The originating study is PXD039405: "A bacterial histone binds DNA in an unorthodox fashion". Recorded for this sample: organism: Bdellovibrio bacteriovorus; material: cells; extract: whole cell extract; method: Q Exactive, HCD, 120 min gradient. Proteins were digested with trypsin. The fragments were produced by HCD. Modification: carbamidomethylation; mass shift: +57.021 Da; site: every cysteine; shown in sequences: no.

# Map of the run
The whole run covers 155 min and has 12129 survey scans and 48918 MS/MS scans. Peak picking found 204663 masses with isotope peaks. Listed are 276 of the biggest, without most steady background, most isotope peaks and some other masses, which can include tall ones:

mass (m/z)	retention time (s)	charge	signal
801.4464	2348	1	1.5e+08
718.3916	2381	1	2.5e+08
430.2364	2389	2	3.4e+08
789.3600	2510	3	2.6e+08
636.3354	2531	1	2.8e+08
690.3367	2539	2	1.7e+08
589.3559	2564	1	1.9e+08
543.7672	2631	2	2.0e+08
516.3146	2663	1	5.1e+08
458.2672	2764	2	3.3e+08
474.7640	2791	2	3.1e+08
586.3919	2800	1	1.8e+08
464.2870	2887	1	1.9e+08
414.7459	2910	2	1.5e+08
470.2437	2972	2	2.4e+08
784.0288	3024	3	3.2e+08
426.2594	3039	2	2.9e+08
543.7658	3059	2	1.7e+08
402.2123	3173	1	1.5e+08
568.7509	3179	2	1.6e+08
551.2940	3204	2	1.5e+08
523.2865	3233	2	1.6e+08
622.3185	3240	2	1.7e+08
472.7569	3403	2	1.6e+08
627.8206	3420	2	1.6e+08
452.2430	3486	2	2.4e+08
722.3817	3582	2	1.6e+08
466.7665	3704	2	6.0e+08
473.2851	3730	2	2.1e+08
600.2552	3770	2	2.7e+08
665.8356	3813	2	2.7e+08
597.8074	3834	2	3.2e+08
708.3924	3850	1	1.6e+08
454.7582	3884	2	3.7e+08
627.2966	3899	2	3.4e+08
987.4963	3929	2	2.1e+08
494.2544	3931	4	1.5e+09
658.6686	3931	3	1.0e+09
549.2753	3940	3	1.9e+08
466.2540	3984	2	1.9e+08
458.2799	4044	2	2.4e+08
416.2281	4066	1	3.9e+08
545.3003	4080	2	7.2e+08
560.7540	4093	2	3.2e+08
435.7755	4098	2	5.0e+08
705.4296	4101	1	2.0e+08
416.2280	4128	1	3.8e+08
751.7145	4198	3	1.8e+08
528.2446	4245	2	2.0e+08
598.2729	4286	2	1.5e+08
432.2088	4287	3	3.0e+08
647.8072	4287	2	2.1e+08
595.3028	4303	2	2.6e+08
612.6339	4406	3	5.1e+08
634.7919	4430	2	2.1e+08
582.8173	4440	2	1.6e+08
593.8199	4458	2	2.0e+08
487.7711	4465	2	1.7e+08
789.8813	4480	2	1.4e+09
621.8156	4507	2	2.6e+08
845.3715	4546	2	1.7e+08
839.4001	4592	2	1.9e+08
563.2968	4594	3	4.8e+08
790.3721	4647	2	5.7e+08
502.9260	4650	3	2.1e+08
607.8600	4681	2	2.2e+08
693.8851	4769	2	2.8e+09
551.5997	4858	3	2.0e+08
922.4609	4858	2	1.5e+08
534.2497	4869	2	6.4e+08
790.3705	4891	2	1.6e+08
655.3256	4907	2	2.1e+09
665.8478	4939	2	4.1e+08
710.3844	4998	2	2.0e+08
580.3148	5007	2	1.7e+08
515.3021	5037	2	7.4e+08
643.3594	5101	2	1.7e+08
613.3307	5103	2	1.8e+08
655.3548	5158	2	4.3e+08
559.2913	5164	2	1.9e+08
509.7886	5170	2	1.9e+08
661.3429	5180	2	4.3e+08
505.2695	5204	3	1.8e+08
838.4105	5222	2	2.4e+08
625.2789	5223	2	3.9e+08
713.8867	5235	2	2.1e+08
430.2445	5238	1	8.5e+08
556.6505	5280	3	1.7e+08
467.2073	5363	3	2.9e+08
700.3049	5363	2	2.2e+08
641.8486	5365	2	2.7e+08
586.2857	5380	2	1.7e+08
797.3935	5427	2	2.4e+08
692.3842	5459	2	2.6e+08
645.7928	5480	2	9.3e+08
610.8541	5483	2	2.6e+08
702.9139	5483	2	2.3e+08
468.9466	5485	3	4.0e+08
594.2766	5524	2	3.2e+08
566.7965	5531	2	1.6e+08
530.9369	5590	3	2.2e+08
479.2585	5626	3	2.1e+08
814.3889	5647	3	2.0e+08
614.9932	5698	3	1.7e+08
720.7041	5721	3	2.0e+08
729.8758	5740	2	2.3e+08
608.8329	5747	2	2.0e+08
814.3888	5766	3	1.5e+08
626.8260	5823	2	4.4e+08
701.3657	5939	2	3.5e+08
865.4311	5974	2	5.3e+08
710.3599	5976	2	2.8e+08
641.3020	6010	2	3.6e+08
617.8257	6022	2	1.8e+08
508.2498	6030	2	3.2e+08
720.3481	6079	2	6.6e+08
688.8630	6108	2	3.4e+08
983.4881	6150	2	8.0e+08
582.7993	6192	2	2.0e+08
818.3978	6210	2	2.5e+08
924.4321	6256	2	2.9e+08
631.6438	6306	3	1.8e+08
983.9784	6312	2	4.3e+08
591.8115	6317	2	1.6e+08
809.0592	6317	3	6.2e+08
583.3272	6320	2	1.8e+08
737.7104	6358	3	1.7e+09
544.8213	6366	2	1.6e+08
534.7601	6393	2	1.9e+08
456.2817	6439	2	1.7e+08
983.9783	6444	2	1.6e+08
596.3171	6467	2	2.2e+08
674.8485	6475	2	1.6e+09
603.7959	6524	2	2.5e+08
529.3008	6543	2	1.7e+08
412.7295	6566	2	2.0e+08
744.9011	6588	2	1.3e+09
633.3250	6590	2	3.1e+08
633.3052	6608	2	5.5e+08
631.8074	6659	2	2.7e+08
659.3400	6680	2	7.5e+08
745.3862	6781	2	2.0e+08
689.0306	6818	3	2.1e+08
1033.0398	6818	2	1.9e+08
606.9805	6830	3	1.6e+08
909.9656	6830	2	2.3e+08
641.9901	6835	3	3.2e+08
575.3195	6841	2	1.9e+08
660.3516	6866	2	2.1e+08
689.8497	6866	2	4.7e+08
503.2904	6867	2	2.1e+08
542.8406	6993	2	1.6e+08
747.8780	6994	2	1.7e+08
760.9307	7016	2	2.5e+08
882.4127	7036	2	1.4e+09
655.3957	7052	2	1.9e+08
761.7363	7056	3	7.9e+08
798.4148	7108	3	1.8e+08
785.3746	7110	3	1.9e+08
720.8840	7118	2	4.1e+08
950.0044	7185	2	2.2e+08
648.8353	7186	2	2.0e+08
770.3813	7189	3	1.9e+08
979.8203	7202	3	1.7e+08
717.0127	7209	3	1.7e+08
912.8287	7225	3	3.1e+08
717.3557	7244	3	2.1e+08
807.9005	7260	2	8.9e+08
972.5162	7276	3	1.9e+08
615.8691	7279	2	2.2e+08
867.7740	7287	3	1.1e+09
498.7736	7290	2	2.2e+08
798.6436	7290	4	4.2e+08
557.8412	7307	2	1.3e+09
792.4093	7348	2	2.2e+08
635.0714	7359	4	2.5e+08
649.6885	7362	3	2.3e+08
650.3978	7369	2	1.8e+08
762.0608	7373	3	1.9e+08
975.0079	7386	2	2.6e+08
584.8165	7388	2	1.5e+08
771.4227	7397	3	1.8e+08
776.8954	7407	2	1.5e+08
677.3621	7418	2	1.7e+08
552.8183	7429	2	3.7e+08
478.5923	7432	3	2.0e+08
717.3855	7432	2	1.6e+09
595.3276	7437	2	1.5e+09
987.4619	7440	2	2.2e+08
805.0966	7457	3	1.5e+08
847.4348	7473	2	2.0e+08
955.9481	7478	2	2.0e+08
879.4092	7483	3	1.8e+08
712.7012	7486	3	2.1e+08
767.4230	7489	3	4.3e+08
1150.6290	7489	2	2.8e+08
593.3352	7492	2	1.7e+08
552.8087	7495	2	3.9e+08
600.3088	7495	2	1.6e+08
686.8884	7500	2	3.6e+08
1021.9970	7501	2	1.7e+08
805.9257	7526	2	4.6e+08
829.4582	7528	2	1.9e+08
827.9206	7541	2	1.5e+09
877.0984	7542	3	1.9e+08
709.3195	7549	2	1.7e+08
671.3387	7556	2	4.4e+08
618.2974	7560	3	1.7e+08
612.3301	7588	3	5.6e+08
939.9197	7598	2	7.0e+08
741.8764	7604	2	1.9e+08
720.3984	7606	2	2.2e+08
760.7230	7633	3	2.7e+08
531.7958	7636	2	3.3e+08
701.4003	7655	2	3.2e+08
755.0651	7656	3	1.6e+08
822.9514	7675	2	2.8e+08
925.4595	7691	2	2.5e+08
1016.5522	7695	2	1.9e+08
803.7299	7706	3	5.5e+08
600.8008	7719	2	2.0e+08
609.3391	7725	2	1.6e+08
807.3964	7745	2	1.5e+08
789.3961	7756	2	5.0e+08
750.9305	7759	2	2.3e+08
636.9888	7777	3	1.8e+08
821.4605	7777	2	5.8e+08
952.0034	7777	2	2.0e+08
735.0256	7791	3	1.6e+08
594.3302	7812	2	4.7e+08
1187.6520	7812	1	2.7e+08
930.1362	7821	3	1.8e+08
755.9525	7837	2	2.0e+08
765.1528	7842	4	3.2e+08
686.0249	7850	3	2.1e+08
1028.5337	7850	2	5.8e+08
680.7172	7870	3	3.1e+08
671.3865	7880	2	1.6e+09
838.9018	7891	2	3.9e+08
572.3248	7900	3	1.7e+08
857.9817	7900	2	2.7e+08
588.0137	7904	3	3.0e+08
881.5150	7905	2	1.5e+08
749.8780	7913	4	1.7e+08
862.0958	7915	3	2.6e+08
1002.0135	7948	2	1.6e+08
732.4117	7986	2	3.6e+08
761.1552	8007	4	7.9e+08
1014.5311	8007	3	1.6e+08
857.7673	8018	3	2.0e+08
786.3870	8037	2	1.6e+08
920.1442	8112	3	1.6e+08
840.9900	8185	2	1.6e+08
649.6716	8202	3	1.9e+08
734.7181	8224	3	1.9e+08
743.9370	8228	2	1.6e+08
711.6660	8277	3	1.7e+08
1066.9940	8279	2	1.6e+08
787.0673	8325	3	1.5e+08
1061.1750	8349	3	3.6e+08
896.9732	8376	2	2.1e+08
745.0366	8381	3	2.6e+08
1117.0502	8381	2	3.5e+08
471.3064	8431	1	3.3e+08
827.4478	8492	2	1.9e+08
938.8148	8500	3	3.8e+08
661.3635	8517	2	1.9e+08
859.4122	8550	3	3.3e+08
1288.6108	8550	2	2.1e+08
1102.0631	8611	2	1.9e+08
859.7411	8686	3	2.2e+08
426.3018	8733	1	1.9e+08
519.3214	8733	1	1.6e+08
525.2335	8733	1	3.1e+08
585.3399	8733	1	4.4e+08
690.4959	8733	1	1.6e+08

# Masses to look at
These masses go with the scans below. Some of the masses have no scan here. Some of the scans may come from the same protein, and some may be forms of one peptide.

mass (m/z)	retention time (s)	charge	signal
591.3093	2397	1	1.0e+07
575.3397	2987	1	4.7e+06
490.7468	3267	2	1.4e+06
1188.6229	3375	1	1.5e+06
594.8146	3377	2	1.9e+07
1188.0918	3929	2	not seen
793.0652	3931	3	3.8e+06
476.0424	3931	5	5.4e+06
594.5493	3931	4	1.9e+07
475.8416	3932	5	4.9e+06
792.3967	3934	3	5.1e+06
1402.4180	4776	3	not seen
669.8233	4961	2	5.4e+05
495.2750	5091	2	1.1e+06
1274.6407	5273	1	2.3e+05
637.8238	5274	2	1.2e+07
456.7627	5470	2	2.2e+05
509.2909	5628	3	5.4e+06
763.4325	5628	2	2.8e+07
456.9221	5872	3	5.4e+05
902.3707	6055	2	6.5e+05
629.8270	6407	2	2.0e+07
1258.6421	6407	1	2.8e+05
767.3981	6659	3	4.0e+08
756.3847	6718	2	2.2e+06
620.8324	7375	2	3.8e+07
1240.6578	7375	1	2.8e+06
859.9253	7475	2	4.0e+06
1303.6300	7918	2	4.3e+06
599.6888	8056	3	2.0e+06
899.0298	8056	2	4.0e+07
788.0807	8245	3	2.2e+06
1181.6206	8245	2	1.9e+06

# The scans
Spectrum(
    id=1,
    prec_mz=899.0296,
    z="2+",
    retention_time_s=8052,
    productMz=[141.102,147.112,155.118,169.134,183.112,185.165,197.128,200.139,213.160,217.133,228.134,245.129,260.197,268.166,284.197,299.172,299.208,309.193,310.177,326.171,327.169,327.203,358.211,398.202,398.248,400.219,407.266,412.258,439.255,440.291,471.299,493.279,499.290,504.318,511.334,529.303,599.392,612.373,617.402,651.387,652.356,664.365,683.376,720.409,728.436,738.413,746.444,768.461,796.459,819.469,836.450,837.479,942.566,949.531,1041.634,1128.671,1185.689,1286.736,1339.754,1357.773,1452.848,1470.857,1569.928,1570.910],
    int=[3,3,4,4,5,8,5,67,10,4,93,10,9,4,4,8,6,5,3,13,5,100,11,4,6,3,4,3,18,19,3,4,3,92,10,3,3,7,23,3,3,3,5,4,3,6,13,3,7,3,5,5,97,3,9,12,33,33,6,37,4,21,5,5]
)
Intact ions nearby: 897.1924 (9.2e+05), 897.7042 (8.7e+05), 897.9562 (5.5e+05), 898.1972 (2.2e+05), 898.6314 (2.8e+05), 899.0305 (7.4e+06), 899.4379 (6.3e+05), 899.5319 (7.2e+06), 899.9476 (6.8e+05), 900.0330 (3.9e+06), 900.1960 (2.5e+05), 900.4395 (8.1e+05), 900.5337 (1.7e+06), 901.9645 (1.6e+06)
Proposed peptides:
#1 NIVIATGSVPVELPFLK (0.99)
What each peak is:
  147.112 y1
  169.134 internal VP-CO
  185.165 internal IV-CO
  197.128 internal VP
  200.139 a2
  213.160 internal IV
  217.133 internal PF-CO
  228.134 b2
  245.129 internal PF
  260.197 y2
  284.197 internal VIA
  299.208 a3
  309.193 b3-H2O
  310.177 b3-NH3
  326.171 internal PVE
  327.203 b3
  358.211 internal LPF
  407.266 y3
  439.255 internal PVEL
  440.291 b4
  471.299 internal LPFL
  504.318 y4
  612.373 b6
  617.402 y5
  651.387 b7-H2O
  683.376 internal PVELPF
  728.436 y6-H2O
  738.413 b8-H2O
  746.444 y6
  837.479 b9-H2O
  942.566 y8
  1041.634 y9
  1128.671 y10
  1185.689 y11
  1286.736 y12
  1339.754 y13-H2O
  1357.773 y13
  1452.848 y14-H2O
  1470.857 y14
  1569.928 y15

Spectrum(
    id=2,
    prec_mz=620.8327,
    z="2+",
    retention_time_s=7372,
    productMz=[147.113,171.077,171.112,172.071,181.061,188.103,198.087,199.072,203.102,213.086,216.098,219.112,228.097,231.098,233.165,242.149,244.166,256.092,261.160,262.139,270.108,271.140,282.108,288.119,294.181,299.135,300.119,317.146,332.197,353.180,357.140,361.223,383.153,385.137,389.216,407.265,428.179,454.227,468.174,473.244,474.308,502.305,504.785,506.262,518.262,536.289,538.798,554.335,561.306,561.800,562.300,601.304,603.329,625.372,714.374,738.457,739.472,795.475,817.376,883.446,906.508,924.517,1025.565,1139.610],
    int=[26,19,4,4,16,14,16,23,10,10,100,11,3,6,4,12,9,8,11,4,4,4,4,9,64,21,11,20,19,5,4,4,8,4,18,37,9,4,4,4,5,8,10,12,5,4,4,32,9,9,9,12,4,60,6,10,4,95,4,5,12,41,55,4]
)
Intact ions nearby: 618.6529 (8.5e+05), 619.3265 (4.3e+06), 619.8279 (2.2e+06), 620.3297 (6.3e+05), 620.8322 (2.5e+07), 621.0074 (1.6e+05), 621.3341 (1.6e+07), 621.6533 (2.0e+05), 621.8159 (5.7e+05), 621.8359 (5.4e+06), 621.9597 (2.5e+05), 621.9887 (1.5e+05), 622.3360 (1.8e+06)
Proposed peptides:
#1 TNTEGIAFLFK (0.99)
What each peak is:
  147.113 y1
  171.112 internal GI
  188.103 a2
  198.087 b2-H2O
  199.072 b2-NH3
  203.102 internal TE-CO
  213.086 internal TE-H2O
  216.098 b2
  219.112 internal AF
  231.098 internal TE
  233.165 internal FL-CO
  242.149 internal GIA
  261.160 internal FL
  270.108 internal TEG-H2O
  288.119 internal TEG
  294.181 y2
  299.135 b3-H2O
  300.119 b3-NH3
  317.146 b3
  332.197 internal IAF
  389.216 internal GIAF
  407.265 y3
  428.179 b4-H2O
  554.335 y4
  561.306 y10-H2O++
  561.800 y10-NH3++
  562.300 y10-NH3++ 13C
  625.372 y5
  738.457 y6
  795.475 y7
  817.376 b8-NH3
  906.508 y8-H2O
  924.517 y8
  1025.565 y9
  1139.610 y10

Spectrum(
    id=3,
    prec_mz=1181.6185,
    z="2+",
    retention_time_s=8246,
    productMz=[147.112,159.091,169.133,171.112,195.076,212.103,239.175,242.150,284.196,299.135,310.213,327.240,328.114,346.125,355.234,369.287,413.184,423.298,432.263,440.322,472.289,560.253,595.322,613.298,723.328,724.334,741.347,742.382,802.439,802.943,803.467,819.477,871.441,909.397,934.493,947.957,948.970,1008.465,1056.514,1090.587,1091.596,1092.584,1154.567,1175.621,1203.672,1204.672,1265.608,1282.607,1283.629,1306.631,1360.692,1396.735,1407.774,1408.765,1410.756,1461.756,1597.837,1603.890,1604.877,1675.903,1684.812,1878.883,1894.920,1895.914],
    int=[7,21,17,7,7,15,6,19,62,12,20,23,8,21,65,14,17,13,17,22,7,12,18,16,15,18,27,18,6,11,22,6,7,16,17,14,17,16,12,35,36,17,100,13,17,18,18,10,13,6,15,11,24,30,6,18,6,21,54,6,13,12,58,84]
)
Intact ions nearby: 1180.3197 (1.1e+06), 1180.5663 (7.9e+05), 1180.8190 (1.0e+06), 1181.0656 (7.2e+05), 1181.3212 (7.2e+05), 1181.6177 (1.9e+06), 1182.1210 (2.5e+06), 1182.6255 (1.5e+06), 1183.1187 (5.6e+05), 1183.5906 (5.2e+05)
Proposed peptides:
#1 LGLLAPNSSNLQPWEFYWVK (0.95)
What each peak is:
  147.112 y1
  159.091 immonium W
  171.112 b2
  284.196 b3
  299.135 internal PNS
  355.234 internal GLLA
  413.184 internal PWE
  432.263 y3
  560.253 internal PWEF
  595.322 y4
  742.382 y5
  871.441 y6
  909.397 internal PWEFYW
  947.957 y15++
  1154.567 y8
  1265.608 y9-NH3
  1282.607 y9
  1894.920 y15
  1895.914 y15 13C

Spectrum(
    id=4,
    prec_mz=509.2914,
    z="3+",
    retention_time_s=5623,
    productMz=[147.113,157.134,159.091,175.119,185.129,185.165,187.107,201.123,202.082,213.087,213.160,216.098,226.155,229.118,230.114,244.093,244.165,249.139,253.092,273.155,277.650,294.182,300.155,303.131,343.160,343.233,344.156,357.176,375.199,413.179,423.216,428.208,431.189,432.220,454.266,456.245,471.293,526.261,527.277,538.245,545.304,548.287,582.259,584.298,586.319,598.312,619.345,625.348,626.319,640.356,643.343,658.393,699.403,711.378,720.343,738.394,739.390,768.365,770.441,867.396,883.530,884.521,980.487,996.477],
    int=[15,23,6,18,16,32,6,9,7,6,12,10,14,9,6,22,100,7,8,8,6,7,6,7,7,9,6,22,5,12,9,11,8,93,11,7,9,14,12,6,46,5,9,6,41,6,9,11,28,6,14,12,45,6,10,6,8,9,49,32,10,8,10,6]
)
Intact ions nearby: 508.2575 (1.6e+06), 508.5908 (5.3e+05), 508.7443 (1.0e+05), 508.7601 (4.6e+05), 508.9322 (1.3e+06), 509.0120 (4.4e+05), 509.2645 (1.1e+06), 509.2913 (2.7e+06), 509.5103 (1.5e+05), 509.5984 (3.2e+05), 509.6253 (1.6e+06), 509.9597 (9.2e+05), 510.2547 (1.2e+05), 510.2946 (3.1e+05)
Proposed peptides:
#1 IVSNTGALALDQVPK (0.99)
What each peak is:
  147.113 y1
  185.165 a2
  213.160 b2
  226.155 y2-H2O
  230.114 internal TGA
  244.165 y2
  300.155 internal ALD
  303.131 internal SNT
  343.160 internal DQV
  343.233 y3
  344.156 internal NTGA
  357.176 internal LDQ
  454.266 y4-NH3
  456.245 internal LDQV
  471.293 y4
  586.319 y5
  626.319 b7-NH3
  643.343 b7
  699.403 y6
  770.441 y7
  883.530 y8
Likely interfering peptide: WVHDSIEILGAER [z=3] - y1 175.119, y3 375.199, b3 423.216, y4 432.220, y5 545.304, y6 658.393, b7 867.396, b8 980.487

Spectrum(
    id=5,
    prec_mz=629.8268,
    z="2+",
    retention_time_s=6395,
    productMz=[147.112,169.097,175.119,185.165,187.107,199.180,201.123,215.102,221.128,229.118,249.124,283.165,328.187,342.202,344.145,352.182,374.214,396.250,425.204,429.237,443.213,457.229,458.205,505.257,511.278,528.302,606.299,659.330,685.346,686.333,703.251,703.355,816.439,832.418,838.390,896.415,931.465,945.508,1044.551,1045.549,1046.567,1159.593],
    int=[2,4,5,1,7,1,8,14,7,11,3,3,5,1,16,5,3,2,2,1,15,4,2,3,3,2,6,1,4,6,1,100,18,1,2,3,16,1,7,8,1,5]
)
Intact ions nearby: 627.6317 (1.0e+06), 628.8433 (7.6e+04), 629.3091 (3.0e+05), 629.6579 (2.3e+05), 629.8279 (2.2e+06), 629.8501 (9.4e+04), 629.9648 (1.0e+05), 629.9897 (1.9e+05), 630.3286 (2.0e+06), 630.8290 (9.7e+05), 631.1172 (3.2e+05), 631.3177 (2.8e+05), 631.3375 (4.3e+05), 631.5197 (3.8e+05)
Proposed peptides:
#1 VDLDLPTMQAR (0.99)
What each peak is:
  175.119 y1
  187.107 a2
  201.123 internal DL-CO
  215.102 b2
  229.118 internal DL
  328.187 b3
  342.202 internal LDL
  344.145 internal DLD
  352.182 y6++
  374.214 y3
  425.204 b4-H2O
  443.213 b4
  457.229 y8-H2O++
  458.205 internal PTMQ
  505.257 y4
  606.299 y5
  685.346 y6-H2O
  686.333 y6-NH3
  703.355 y6
  816.439 y7
  931.465 y8
  1044.551 y9
  1045.549 y9 13C

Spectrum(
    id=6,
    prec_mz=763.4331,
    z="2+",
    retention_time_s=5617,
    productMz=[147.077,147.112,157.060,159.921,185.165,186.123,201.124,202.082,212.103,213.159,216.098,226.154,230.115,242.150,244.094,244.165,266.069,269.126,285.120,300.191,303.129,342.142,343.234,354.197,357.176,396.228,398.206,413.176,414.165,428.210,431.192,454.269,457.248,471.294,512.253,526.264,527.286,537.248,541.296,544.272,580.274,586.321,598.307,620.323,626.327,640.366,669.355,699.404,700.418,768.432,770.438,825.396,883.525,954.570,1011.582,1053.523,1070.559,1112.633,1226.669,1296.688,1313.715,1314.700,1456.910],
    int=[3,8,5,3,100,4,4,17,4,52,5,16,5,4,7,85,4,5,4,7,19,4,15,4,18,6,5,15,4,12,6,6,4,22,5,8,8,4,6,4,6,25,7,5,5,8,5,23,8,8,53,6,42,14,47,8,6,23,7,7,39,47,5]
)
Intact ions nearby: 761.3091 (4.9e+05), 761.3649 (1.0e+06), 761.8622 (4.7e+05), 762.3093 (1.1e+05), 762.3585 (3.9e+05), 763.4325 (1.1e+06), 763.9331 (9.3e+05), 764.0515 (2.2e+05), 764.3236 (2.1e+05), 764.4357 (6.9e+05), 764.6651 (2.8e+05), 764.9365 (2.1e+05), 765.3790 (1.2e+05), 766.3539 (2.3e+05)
Same neutral mass as scan 4, at another charge and at about the same time. Shared peaks include scan 4's y1, y2, y3, y4, y5, y6, y7 and y8.
Proposed peptides:
#1 IVSNTGALALDQVPK (0.99)
What each peak is:
  147.112 y1
  185.165 a2
  202.082 internal SN
  212.103 internal TGA-H2O
  213.159 b2
  216.098 internal NT
  226.154 y2-H2O
  230.115 internal TGA
  242.150 internal GAL
  244.094 internal DQ
  244.165 y2
  285.120 internal SNT-H2O
  300.191 b3
  303.129 internal SNT
  343.234 y3
  357.176 internal LDQ
  396.228 b4-H2O
  454.269 y4-NH3
  471.294 y4
  586.321 y5
  699.404 y6
  770.438 y7
  883.525 y8
  954.570 y9
  1011.582 y10
  1112.633 y11
  1226.669 y12
  1296.688 y13-NH3
  1313.715 y13

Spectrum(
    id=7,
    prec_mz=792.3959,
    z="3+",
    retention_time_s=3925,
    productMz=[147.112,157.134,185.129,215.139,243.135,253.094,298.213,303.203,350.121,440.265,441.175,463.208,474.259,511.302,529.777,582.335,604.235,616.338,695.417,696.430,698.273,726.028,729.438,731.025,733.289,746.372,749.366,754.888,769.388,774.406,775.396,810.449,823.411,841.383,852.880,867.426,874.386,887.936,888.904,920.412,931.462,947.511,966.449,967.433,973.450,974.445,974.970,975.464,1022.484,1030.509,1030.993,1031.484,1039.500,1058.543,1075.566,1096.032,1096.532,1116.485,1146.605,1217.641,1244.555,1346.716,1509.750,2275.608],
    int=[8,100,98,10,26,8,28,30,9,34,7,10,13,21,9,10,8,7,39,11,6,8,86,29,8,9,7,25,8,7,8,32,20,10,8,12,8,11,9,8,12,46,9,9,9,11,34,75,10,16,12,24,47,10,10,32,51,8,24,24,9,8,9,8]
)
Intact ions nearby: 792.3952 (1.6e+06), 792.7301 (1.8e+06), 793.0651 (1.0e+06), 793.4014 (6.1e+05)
Proposed peptides:
#1 ALLESSEHYQAAQHDLAAHGVK (0.99)
What each peak is:
  147.112 y1
  157.134 a2
  185.129 b2
  215.139 internal LE-CO
  243.135 internal LE
  253.094 internal HD
  298.213 b3
  303.203 y3
  440.265 y4
  441.175 internal SSEH
  474.259 y9++
  511.302 y5
  529.777 y10-NH3++
  582.335 y6
  695.417 y7
  731.025 y20+++
  746.372 y14-NH3++
  754.888 y14++
  810.449 y8
  823.411 y15++
  867.426 b8
  887.936 y16++
  888.904 b16-NH3++
  931.462 y17++
  947.511 y9
  966.449 y18-NH3++
  974.970 y18++
  975.464 y18++ 13C
  1030.993 y19-NH3++
  1039.500 y19++
  1058.543 y10-NH3
  1075.566 y10
  1096.032 y20++
  1096.532 y20++ 13C
  1146.605 y11
  1217.641 y12

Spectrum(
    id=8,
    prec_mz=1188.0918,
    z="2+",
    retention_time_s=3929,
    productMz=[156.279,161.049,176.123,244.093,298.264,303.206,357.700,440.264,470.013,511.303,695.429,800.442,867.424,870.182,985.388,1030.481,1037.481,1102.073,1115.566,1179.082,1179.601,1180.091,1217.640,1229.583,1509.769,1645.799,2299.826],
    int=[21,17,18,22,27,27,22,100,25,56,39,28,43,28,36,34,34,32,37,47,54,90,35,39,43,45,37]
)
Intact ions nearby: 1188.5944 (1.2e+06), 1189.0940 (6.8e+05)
Same neutral mass as scan 7, at another charge and at about the same time. Recurring here: scan 7's b8, y3, y4, y5, y7 and y12.
Proposed peptides:
#1 ALLESSEHYQAAQHDLAAHGVK (0.90)
What each peak is:
  303.206 y3
  440.264 y4
  511.303 y5
  695.429 y7
  867.424 b8
  1030.481 b9
  1179.082 prec-H2O++
  1179.601 prec-NH3++
  1217.640 y12
  1229.583 b11
  1645.799 y15

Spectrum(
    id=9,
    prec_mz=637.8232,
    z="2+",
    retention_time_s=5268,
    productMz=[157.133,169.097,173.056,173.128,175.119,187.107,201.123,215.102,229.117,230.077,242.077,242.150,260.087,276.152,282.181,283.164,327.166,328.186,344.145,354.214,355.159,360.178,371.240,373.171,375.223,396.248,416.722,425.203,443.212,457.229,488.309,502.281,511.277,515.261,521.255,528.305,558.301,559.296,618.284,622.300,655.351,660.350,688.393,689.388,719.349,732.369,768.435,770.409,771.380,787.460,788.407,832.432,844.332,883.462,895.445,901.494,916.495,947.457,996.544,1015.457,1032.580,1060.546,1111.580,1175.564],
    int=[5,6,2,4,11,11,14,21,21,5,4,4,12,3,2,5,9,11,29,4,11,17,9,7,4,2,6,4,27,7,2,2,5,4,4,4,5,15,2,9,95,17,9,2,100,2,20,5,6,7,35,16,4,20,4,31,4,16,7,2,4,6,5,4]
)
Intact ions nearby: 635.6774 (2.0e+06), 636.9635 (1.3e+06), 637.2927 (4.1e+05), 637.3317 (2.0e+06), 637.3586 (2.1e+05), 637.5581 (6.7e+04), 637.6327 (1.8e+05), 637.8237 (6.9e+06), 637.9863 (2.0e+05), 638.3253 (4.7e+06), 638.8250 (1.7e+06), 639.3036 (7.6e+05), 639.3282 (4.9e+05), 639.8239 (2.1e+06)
Against scan 5, this peptide measures about 15.99 Da heavier. The peaks in common include scan 5's b2, b3, b4 and y1. Moved by the same mass, divided by the ion's charge: scan 5's y4 to 521.255, y5 to 622.300, y6 to 719.349, y6++ to 360.178, y7 to 832.432.
Proposed peptides:
#1 VDLDLPTM[+15.9949]QAR (0.99)
What each peak is:
  175.119 y1
  187.107 a2
  215.102 b2
  328.186 b3
  344.145 internal DLD
  360.178 y6++
  416.722 y7++
  425.203 b4-H2O
  443.212 b4
  457.229 internal DLDL
  521.255 y4
  558.301 y5-CH4SO
  622.300 y5
  655.351 y6-CH4SO
  719.349 y6
  768.435 y7-CH4SO
  832.432 y7
  883.462 y8-CH4SO
  947.457 y8
  996.544 y9-CH4SO
  1060.546 y9
  1111.580 y10-CH4SO
  1175.564 y10

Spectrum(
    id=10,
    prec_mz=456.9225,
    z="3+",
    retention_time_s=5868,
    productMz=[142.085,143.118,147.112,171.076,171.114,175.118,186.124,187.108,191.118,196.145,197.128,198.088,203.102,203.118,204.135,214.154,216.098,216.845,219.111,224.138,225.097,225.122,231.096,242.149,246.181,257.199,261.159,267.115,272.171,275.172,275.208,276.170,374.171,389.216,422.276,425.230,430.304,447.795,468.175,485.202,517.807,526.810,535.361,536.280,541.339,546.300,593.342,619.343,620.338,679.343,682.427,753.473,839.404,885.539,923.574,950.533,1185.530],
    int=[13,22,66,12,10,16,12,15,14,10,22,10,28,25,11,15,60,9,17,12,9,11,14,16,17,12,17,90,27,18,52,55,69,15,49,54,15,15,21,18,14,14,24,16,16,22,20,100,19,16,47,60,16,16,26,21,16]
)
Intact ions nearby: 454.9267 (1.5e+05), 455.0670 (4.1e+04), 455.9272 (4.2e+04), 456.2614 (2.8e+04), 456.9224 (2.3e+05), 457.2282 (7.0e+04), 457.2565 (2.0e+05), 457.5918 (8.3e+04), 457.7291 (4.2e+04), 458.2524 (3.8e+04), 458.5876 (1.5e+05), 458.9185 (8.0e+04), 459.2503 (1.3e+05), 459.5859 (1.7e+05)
Compared with scan 2, this peptide measures about 128.09 Da heavier. Recurring here: that scan's b2 and y1. Shifted by that mass: that scan's y2 to 422.276 (y3 here), y3 to 535.361 (y4 here), y4 to 682.427 (y5 here), y5 to 753.473 (y6 here), y7 to 923.574 (y8 here).
Proposed peptides:
#1 TNTEGIAFLFKK (0.99)
What each peak is:
  147.112 y1
  198.088 b2-H2O
  216.098 b2
  242.149 internal GIA
  257.199 y2-H2O
  275.208 y2
  389.216 internal GIAF
  422.276 y3
  485.202 b5-H2O
  517.807 y9-H2O++
  526.810 y9++
  535.361 y4
  682.427 y5
  753.473 y6
  923.574 y8

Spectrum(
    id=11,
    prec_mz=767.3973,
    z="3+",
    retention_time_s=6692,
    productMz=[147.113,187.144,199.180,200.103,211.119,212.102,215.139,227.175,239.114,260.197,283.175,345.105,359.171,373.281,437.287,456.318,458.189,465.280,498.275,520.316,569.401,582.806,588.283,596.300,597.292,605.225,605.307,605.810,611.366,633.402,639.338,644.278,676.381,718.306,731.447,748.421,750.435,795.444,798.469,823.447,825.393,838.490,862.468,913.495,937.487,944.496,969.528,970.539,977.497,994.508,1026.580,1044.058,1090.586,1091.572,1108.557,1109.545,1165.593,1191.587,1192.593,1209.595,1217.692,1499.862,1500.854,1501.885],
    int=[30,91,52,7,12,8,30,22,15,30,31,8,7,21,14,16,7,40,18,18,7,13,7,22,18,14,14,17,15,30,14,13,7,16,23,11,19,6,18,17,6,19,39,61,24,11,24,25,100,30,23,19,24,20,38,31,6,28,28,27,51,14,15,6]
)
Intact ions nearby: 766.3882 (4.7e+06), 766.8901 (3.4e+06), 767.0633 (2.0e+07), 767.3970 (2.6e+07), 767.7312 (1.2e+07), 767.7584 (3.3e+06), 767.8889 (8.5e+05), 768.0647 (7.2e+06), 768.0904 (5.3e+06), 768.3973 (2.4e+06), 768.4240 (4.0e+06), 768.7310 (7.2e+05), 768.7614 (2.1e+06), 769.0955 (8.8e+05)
Proposed peptides: none found

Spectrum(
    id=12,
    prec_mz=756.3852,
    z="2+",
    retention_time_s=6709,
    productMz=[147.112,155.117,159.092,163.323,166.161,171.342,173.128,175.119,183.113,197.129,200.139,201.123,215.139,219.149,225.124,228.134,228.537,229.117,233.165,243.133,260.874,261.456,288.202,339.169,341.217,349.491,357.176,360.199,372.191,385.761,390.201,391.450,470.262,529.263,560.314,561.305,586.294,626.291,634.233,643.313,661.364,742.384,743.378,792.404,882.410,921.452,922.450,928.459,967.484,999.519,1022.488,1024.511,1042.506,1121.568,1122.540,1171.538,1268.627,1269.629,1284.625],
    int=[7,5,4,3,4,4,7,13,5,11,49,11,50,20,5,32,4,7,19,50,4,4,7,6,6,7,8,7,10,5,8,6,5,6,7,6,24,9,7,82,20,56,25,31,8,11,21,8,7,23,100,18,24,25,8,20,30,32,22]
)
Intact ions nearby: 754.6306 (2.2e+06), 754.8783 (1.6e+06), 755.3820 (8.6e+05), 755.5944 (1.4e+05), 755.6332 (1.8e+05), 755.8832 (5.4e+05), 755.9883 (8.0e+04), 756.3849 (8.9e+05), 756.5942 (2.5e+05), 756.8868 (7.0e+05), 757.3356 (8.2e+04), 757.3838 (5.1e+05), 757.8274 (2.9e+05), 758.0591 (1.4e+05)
Proposed peptides:
#1 NILENWVGPEGQR (0.99)
What each peak is:
  159.092 immonium W
  175.119 y1
  200.139 a2
  228.134 b2
  341.217 b3
  357.176 internal LEN
  360.199 y3
  470.262 b4
  586.294 y5
  626.291 y6-NH3
  643.313 y6
  742.384 y7
  928.459 y8
  1042.506 y9
  1171.538 y10
  1284.625 y11

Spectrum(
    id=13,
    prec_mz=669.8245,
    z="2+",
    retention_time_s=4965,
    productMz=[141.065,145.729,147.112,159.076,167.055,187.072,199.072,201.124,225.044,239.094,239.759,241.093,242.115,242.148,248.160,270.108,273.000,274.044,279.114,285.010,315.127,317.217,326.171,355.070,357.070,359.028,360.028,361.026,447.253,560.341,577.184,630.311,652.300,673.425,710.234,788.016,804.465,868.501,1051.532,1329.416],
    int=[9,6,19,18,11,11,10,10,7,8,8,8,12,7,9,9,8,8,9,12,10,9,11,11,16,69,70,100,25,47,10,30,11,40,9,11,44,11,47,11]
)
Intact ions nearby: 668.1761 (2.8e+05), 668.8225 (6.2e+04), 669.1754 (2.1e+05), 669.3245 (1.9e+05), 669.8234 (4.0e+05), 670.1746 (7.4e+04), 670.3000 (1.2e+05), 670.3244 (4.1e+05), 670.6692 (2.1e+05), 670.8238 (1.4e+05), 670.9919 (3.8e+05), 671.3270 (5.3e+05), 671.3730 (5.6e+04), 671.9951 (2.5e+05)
Proposed peptides:
#1 ASESCMILNSVK (0.99)
What each peak is:
  141.065 b2-H2O
  147.112 y1
  159.076 b2
  270.108 b3-H2O
  447.253 y4
  560.341 y5
  673.425 y6
  804.465 y7
  1051.532 y9

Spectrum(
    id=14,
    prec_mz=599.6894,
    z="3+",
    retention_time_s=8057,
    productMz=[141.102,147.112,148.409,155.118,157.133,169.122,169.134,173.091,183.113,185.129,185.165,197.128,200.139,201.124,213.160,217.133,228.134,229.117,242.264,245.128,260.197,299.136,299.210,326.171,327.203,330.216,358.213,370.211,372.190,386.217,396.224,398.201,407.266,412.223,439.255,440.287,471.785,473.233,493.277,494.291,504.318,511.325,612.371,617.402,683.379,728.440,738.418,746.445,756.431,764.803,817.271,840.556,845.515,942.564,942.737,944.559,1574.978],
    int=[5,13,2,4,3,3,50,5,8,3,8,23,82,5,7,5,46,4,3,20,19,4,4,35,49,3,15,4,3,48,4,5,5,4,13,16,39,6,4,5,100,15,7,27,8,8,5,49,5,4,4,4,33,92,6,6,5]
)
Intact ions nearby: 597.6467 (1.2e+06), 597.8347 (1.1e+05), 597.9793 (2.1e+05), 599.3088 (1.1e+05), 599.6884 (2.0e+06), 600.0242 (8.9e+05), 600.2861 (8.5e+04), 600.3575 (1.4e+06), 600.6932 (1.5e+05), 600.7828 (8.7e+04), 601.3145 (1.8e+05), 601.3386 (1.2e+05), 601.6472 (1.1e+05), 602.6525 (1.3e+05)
Same neutral mass as scan 1, in a different charge state and at about the same time. The peaks in common include that scan's b6, y1, y2, y3, y4, y5, y6 and y8.
Proposed peptides:
#1 NIVIATGSVPVELPFLK (0.99)
What each peak is:
  147.112 y1
  157.133 internal IA-CO
  169.134 internal VP-CO
  173.091 internal AT
  185.129 internal IA
  185.165 internal IV-CO
  197.128 internal VP
  200.139 a2
  201.124 internal VE-CO
  213.160 internal IV
  217.133 internal PF-CO
  228.134 b2
  229.117 internal VE
  245.128 internal PF
  260.197 y2
  299.210 a3
  326.171 internal PVE
  327.203 b3
  358.213 internal LPF
  407.266 y3
  439.255 internal PVEL
  440.287 b4
  471.785 y8++
  494.291 b5-NH3
  504.318 y4
  511.325 b5
  612.371 b6
  617.402 y5
  683.379 internal PVELPF
  728.440 y6-H2O
  738.418 b8-H2O
  746.445 y6
  756.431 b8
  845.515 y7
  942.564 y8

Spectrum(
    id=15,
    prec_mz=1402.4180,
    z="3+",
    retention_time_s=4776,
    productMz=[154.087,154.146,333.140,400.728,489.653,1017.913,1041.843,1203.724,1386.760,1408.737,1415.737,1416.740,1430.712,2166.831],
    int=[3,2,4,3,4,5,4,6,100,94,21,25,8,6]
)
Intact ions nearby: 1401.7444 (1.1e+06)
Proposed peptides: no peptide assigned

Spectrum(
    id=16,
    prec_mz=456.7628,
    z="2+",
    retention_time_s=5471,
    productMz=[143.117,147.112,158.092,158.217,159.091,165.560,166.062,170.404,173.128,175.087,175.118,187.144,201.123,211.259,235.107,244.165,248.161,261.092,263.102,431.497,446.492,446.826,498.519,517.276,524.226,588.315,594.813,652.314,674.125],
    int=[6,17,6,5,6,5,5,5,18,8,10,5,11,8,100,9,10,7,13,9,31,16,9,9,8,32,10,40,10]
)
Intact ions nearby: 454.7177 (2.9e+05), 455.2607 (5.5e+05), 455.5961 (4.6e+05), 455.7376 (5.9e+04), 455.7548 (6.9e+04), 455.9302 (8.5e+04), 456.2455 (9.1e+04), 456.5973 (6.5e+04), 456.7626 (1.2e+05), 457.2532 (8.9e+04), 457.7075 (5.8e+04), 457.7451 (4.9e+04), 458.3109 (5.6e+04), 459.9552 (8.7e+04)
Proposed peptides: no reliable match

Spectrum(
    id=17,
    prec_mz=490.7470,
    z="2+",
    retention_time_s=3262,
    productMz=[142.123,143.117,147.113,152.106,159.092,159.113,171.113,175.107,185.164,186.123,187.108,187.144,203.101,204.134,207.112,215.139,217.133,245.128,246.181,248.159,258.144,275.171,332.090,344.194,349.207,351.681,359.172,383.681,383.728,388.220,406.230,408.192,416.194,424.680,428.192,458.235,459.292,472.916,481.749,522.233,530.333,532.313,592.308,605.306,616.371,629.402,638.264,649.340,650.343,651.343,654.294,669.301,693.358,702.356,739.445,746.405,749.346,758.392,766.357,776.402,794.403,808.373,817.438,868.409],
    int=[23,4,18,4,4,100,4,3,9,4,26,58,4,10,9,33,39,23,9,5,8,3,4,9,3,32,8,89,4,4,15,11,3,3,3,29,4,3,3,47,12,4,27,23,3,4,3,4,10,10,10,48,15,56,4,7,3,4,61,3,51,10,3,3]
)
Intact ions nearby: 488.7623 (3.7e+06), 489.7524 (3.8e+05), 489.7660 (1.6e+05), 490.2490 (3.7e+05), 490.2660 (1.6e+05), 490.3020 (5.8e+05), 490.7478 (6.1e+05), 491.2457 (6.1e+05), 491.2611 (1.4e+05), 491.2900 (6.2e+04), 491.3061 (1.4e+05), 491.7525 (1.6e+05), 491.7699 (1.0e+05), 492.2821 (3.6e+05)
Proposed peptides:
#1 ITPFNGM[+15.9949]GK (0.99)
What each peak is:
  147.113 y1
  186.123 y2-H2O
  187.108 y2-NH3
  187.144 a2
  204.134 y2
  215.139 b2
  344.194 y4-CH4SO
  351.681 y7-CH4SO++
  359.172 internal PFN
  383.681 y7++
  408.192 y4
  416.194 internal PFNG
  458.235 y5-CH4SO
  522.233 y5
  605.306 y6-CH4SO
  669.301 y6
  702.356 y7-CH4SO
  766.357 y7

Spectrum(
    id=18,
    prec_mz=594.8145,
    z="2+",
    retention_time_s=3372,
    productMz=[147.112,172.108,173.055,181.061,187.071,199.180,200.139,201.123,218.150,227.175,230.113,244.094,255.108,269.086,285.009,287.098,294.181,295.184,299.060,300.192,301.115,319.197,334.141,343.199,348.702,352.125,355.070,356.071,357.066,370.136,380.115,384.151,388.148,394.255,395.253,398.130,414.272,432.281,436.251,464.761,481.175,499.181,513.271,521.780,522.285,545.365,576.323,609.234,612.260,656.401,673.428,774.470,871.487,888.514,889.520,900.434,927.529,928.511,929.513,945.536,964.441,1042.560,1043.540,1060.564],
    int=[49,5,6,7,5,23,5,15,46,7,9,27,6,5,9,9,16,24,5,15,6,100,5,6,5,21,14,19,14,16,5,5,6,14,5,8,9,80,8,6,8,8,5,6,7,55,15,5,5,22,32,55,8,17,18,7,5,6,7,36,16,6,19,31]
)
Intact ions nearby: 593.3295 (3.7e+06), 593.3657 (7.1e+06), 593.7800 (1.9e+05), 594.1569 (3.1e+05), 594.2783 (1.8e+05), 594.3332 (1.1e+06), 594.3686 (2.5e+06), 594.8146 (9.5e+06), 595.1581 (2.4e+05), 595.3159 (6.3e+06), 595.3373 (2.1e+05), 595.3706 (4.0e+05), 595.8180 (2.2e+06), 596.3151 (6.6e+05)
Proposed peptides:
#1 GADGNTQILTAK (0.99)
What each peak is:
  147.112 y1
  173.055 internal DG
  187.071 internal AD
  199.180 internal IL-CO
  200.139 y2-H2O
  201.123 y2-NH3
  218.150 y2
  227.175 internal IL
  230.113 internal TQ
  244.094 b3
  287.098 internal DGN
  301.115 b4
  319.197 y3
  343.199 internal TQI
  388.148 internal DGNT
  398.130 b5-NH3
  414.272 y4-H2O
  432.281 y4
  436.251 y8-NH3++
  464.761 y9-NH3++
  499.181 b6-NH3
  521.780 y10-H2O++
  522.285 y10-H2O++ 13C
  545.365 y5
  656.401 y6-NH3
  673.428 y6
  774.470 y7
  871.487 y8-NH3
  888.514 y8
  889.520 y8 13C
  927.529 y9-H2O
  928.511 y9-NH3
  945.536 y9
  1042.560 y10-H2O
  1043.540 y10-NH3
  1060.564 y10

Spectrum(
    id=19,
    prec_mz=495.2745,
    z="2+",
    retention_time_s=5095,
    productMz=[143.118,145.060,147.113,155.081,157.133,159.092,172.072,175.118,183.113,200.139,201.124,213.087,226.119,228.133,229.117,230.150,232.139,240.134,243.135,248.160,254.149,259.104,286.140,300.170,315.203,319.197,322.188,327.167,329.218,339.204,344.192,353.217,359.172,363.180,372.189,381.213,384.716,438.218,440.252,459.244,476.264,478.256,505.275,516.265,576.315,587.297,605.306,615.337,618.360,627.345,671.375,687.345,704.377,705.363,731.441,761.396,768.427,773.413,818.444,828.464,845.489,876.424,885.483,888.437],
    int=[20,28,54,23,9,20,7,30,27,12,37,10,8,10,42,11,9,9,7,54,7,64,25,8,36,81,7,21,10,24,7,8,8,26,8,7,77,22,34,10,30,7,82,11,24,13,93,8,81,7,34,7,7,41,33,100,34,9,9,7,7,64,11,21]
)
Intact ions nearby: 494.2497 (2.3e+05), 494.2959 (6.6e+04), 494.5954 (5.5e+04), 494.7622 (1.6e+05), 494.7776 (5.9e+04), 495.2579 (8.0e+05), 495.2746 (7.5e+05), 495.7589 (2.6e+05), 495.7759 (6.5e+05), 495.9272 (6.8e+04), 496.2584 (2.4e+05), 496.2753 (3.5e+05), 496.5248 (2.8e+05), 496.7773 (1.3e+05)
Proposed peptides:
#1 SGNLLWATK (0.99)
What each peak is:
  145.060 b2
  147.113 y1
  159.092 immonium W
  230.150 y2-H2O
  248.160 y2
  259.104 b3
  319.197 y3
  344.192 a4
  359.172 internal WAT
  372.189 b4
  505.275 y4
  618.360 y5
  731.441 y6
  828.464 y7-NH3
  845.489 y7
  885.483 y8-NH3
Likely interfering peptide: AHGLHVLPGVIDSQVHFR [z=4] - y1 175.118, y2 322.188, y3 459.244, b5 516.265, b6 615.337, y7 888.437

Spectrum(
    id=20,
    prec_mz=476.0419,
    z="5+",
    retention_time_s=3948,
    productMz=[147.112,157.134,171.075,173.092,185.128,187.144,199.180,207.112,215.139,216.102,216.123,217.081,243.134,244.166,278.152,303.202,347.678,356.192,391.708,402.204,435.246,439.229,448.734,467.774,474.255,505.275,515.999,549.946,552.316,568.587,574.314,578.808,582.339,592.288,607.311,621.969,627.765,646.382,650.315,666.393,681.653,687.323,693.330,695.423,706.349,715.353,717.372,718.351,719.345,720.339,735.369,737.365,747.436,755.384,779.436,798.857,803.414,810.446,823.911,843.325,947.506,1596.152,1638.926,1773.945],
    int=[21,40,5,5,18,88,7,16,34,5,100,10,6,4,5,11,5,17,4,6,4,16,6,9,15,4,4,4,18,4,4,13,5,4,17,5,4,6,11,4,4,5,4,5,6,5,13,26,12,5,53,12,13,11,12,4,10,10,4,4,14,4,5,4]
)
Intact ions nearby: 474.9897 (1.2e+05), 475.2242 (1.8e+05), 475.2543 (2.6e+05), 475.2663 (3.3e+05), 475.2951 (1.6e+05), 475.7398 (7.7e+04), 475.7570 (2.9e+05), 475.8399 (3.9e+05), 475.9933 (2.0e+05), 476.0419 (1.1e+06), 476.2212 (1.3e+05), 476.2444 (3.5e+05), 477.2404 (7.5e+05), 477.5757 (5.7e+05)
Proposed peptides:
#1 ALLESSEHYQAAQHDLAAHGVK with an M+1 precursor (0.85)
#2 another sequence or form (0.15)
What each peak is:
  147.112 y1
  157.134 a2
  185.128 b2
  303.202 y3
  474.255 y9++
  582.339 y6
  592.288 y16+++
  650.315 y18+++
  693.330 y19+++
  695.423 y7
  810.446 y8
  947.506 y9

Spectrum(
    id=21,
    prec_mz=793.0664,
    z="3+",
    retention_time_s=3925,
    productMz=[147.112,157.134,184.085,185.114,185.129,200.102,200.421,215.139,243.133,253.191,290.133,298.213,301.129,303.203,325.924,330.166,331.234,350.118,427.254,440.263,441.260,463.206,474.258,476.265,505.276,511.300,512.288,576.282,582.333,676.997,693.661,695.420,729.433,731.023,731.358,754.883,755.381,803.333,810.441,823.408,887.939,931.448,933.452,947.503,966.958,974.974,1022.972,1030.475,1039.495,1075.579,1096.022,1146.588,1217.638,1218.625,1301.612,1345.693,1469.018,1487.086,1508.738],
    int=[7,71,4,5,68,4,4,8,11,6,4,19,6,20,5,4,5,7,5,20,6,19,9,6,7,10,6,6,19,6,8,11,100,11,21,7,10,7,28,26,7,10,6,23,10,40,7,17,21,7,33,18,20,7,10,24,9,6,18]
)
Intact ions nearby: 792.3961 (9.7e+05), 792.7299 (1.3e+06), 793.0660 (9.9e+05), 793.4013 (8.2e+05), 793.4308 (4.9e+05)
Proposed peptides:
#1 ALLESSEHYQAAQHDLAAHGVK with an M+2 precursor (0.99)
What each peak is:
  147.112 y1
  157.134 a2
  185.129 b2
  200.102 internal QA
  215.139 internal LE-CO
  243.133 internal LE
  298.213 b3
  301.129 internal HY
  303.203 y3
  330.166 internal LES
  427.254 b4
  440.263 y4
  474.258 y9++
  511.300 y5
  582.333 y6
  695.420 y7
  731.023 y20+++
  731.358 y20+++ 13C
  754.883 y14++
  755.381 y14++ 13C
  810.441 y8
  823.408 y15++
  887.939 y16++
  931.448 y17++
  947.503 y9
  974.974 y18++
  1030.475 b9
  1039.495 y19++
  1075.579 y10
  1096.022 y20++
  1146.588 y11
  1217.638 y12
  1345.693 y13
  1508.738 y14

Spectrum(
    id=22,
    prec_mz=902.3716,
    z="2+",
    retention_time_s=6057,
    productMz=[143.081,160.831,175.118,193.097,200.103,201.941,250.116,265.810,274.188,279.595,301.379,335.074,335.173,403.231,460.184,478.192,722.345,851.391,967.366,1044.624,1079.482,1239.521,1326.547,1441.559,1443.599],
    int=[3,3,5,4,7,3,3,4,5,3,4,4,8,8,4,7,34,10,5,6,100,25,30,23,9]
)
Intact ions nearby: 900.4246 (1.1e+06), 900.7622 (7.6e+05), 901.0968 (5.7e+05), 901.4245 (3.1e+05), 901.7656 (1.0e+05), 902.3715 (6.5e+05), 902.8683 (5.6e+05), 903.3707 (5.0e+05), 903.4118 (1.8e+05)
Proposed peptides:
#1 AAGYDSCPMEGFDEVR (0.99)
What each peak is:
  143.081 b2
  175.118 y1
  200.103 b3
  274.188 y2
  403.231 y3
  460.184 b5-H2O
  478.192 b5
  722.345 y6
  851.391 y7
  1079.482 y9
  1239.521 y10
  1326.547 y11
  1441.559 y12

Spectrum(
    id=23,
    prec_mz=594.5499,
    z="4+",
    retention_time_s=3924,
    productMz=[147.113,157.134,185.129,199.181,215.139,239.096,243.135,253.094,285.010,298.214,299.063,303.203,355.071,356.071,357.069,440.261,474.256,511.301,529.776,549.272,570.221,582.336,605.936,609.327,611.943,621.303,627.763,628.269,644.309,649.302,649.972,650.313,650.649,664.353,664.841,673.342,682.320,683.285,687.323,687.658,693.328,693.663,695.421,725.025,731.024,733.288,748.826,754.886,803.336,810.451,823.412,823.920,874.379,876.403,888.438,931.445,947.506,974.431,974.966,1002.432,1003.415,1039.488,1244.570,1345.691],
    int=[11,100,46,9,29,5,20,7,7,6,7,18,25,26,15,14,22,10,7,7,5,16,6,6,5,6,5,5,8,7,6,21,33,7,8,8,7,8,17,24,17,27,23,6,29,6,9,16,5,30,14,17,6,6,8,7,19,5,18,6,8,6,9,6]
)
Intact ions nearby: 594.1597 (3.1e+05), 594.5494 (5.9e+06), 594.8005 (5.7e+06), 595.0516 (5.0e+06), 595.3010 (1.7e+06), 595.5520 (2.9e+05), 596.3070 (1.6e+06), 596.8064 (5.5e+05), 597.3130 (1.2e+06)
Same neutral mass as scan 8, at another charge and at about the same time. The peaks in common include that scan's y3, y4, y5 and y7.
Proposed peptides:
#1 ALLESSEHYQAAQHDLAAHGVK (0.99)
What each peak is:
  147.113 y1
  157.134 a2
  185.129 b2
  215.139 internal LE-CO
  243.135 internal LE
  253.094 internal HD
  298.214 b3
  303.203 y3
  440.261 y4
  474.256 y9++
  511.301 y5
  529.776 y10-NH3++
  549.272 y15+++
  582.336 y6
  609.327 y12++
  621.303 y17+++
  650.313 y18+++
  650.649 y18+++ 13C
  664.353 y13-H2O++
  664.841 y13-NH3++
  693.328 y19+++
  693.663 y19+++ 13C
  695.421 y7
  731.024 y20+++
  754.886 y14++
  810.451 y8
  823.412 y15++
  823.920 y15++ 13C
  931.445 y17++
  947.506 y9
  974.966 y18++
  1039.488 y19++
  1345.691 y13

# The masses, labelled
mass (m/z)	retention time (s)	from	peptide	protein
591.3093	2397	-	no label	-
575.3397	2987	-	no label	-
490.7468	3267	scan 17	ITPFNGM[+15.9949]GK	lpdA
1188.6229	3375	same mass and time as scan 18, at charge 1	GADGNTQILTAK	lpdA
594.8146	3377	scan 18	GADGNTQILTAK	lpdA
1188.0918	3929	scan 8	ALLESSEHYQAAQHDLAAHGVK	lpdA
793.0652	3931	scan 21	ALLESSEHYQAAQHDLAAHGVK with an M+2 precursor	lpdA
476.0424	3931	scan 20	ALLESSEHYQAAQHDLAAHGVK with an M+1 precursor	lpdA
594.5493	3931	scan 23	ALLESSEHYQAAQHDLAAHGVK	lpdA
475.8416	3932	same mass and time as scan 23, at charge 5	ALLESSEHYQAAQHDLAAHGVK	lpdA
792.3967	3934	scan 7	ALLESSEHYQAAQHDLAAHGVK	lpdA
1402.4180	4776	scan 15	no label	-
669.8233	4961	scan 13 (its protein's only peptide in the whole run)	ASESCMILNSVK	Putative redox protein (Q6MPE6) (rests on one peptide)
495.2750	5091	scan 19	SGNLLWATK	Nitroreductase family protein (Q6ML69)
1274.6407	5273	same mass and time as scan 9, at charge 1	VDLDLPTM[+15.9949]QAR	lpdA
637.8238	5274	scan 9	VDLDLPTM[+15.9949]QAR	lpdA
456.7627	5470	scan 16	no label	-
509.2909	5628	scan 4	IVSNTGALALDQVPK	lpdA
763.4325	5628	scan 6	IVSNTGALALDQVPK	lpdA
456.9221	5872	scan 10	TNTEGIAFLFKK	lpdA
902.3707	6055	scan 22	AAGYDSCPMEGFDEVR	Nitroreductase family protein (Q6ML69)
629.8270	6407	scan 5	VDLDLPTMQAR	lpdA
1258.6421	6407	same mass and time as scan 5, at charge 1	VDLDLPTMQAR	lpdA
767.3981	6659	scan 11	no label	-
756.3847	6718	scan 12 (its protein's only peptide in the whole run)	NILENWVGPEGQR	ABC-type transporter, periplasmic domain (Q6MPK8) (rests on one peptide)
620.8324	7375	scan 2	TNTEGIAFLFK	lpdA
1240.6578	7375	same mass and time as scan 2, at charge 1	TNTEGIAFLFK	lpdA
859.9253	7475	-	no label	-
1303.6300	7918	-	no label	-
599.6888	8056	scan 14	NIVIATGSVPVELPFLK	lpdA
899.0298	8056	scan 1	NIVIATGSVPVELPFLK	lpdA
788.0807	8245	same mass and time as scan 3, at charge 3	LGLLAPNSSNLQPWEFYWVK	Nitroreductase family protein (Q6ML69)
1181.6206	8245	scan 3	LGLLAPNSSNLQPWEFYWVK	Nitroreductase family protein (Q6ML69)

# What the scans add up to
- Scans 1, 2, 4, 5, 6, 7, 8, 9, 10, 14, 17, 18, 20, 21 and 23: 8 peptides of Dihydrolipoyl dehydrogenase (lpdA, Q6MJP0). These scans cover residues 54-75, 79-89, 96-107, 110-118, 129-157 and 163-177 of its 469 residues.
- Scans 3, 19 and 22: 3 peptides of Nitroreductase family protein (Bd2149, Q6ML69). These scans cover residues 55-74, 174-182 and 197-212 of its 255 residues.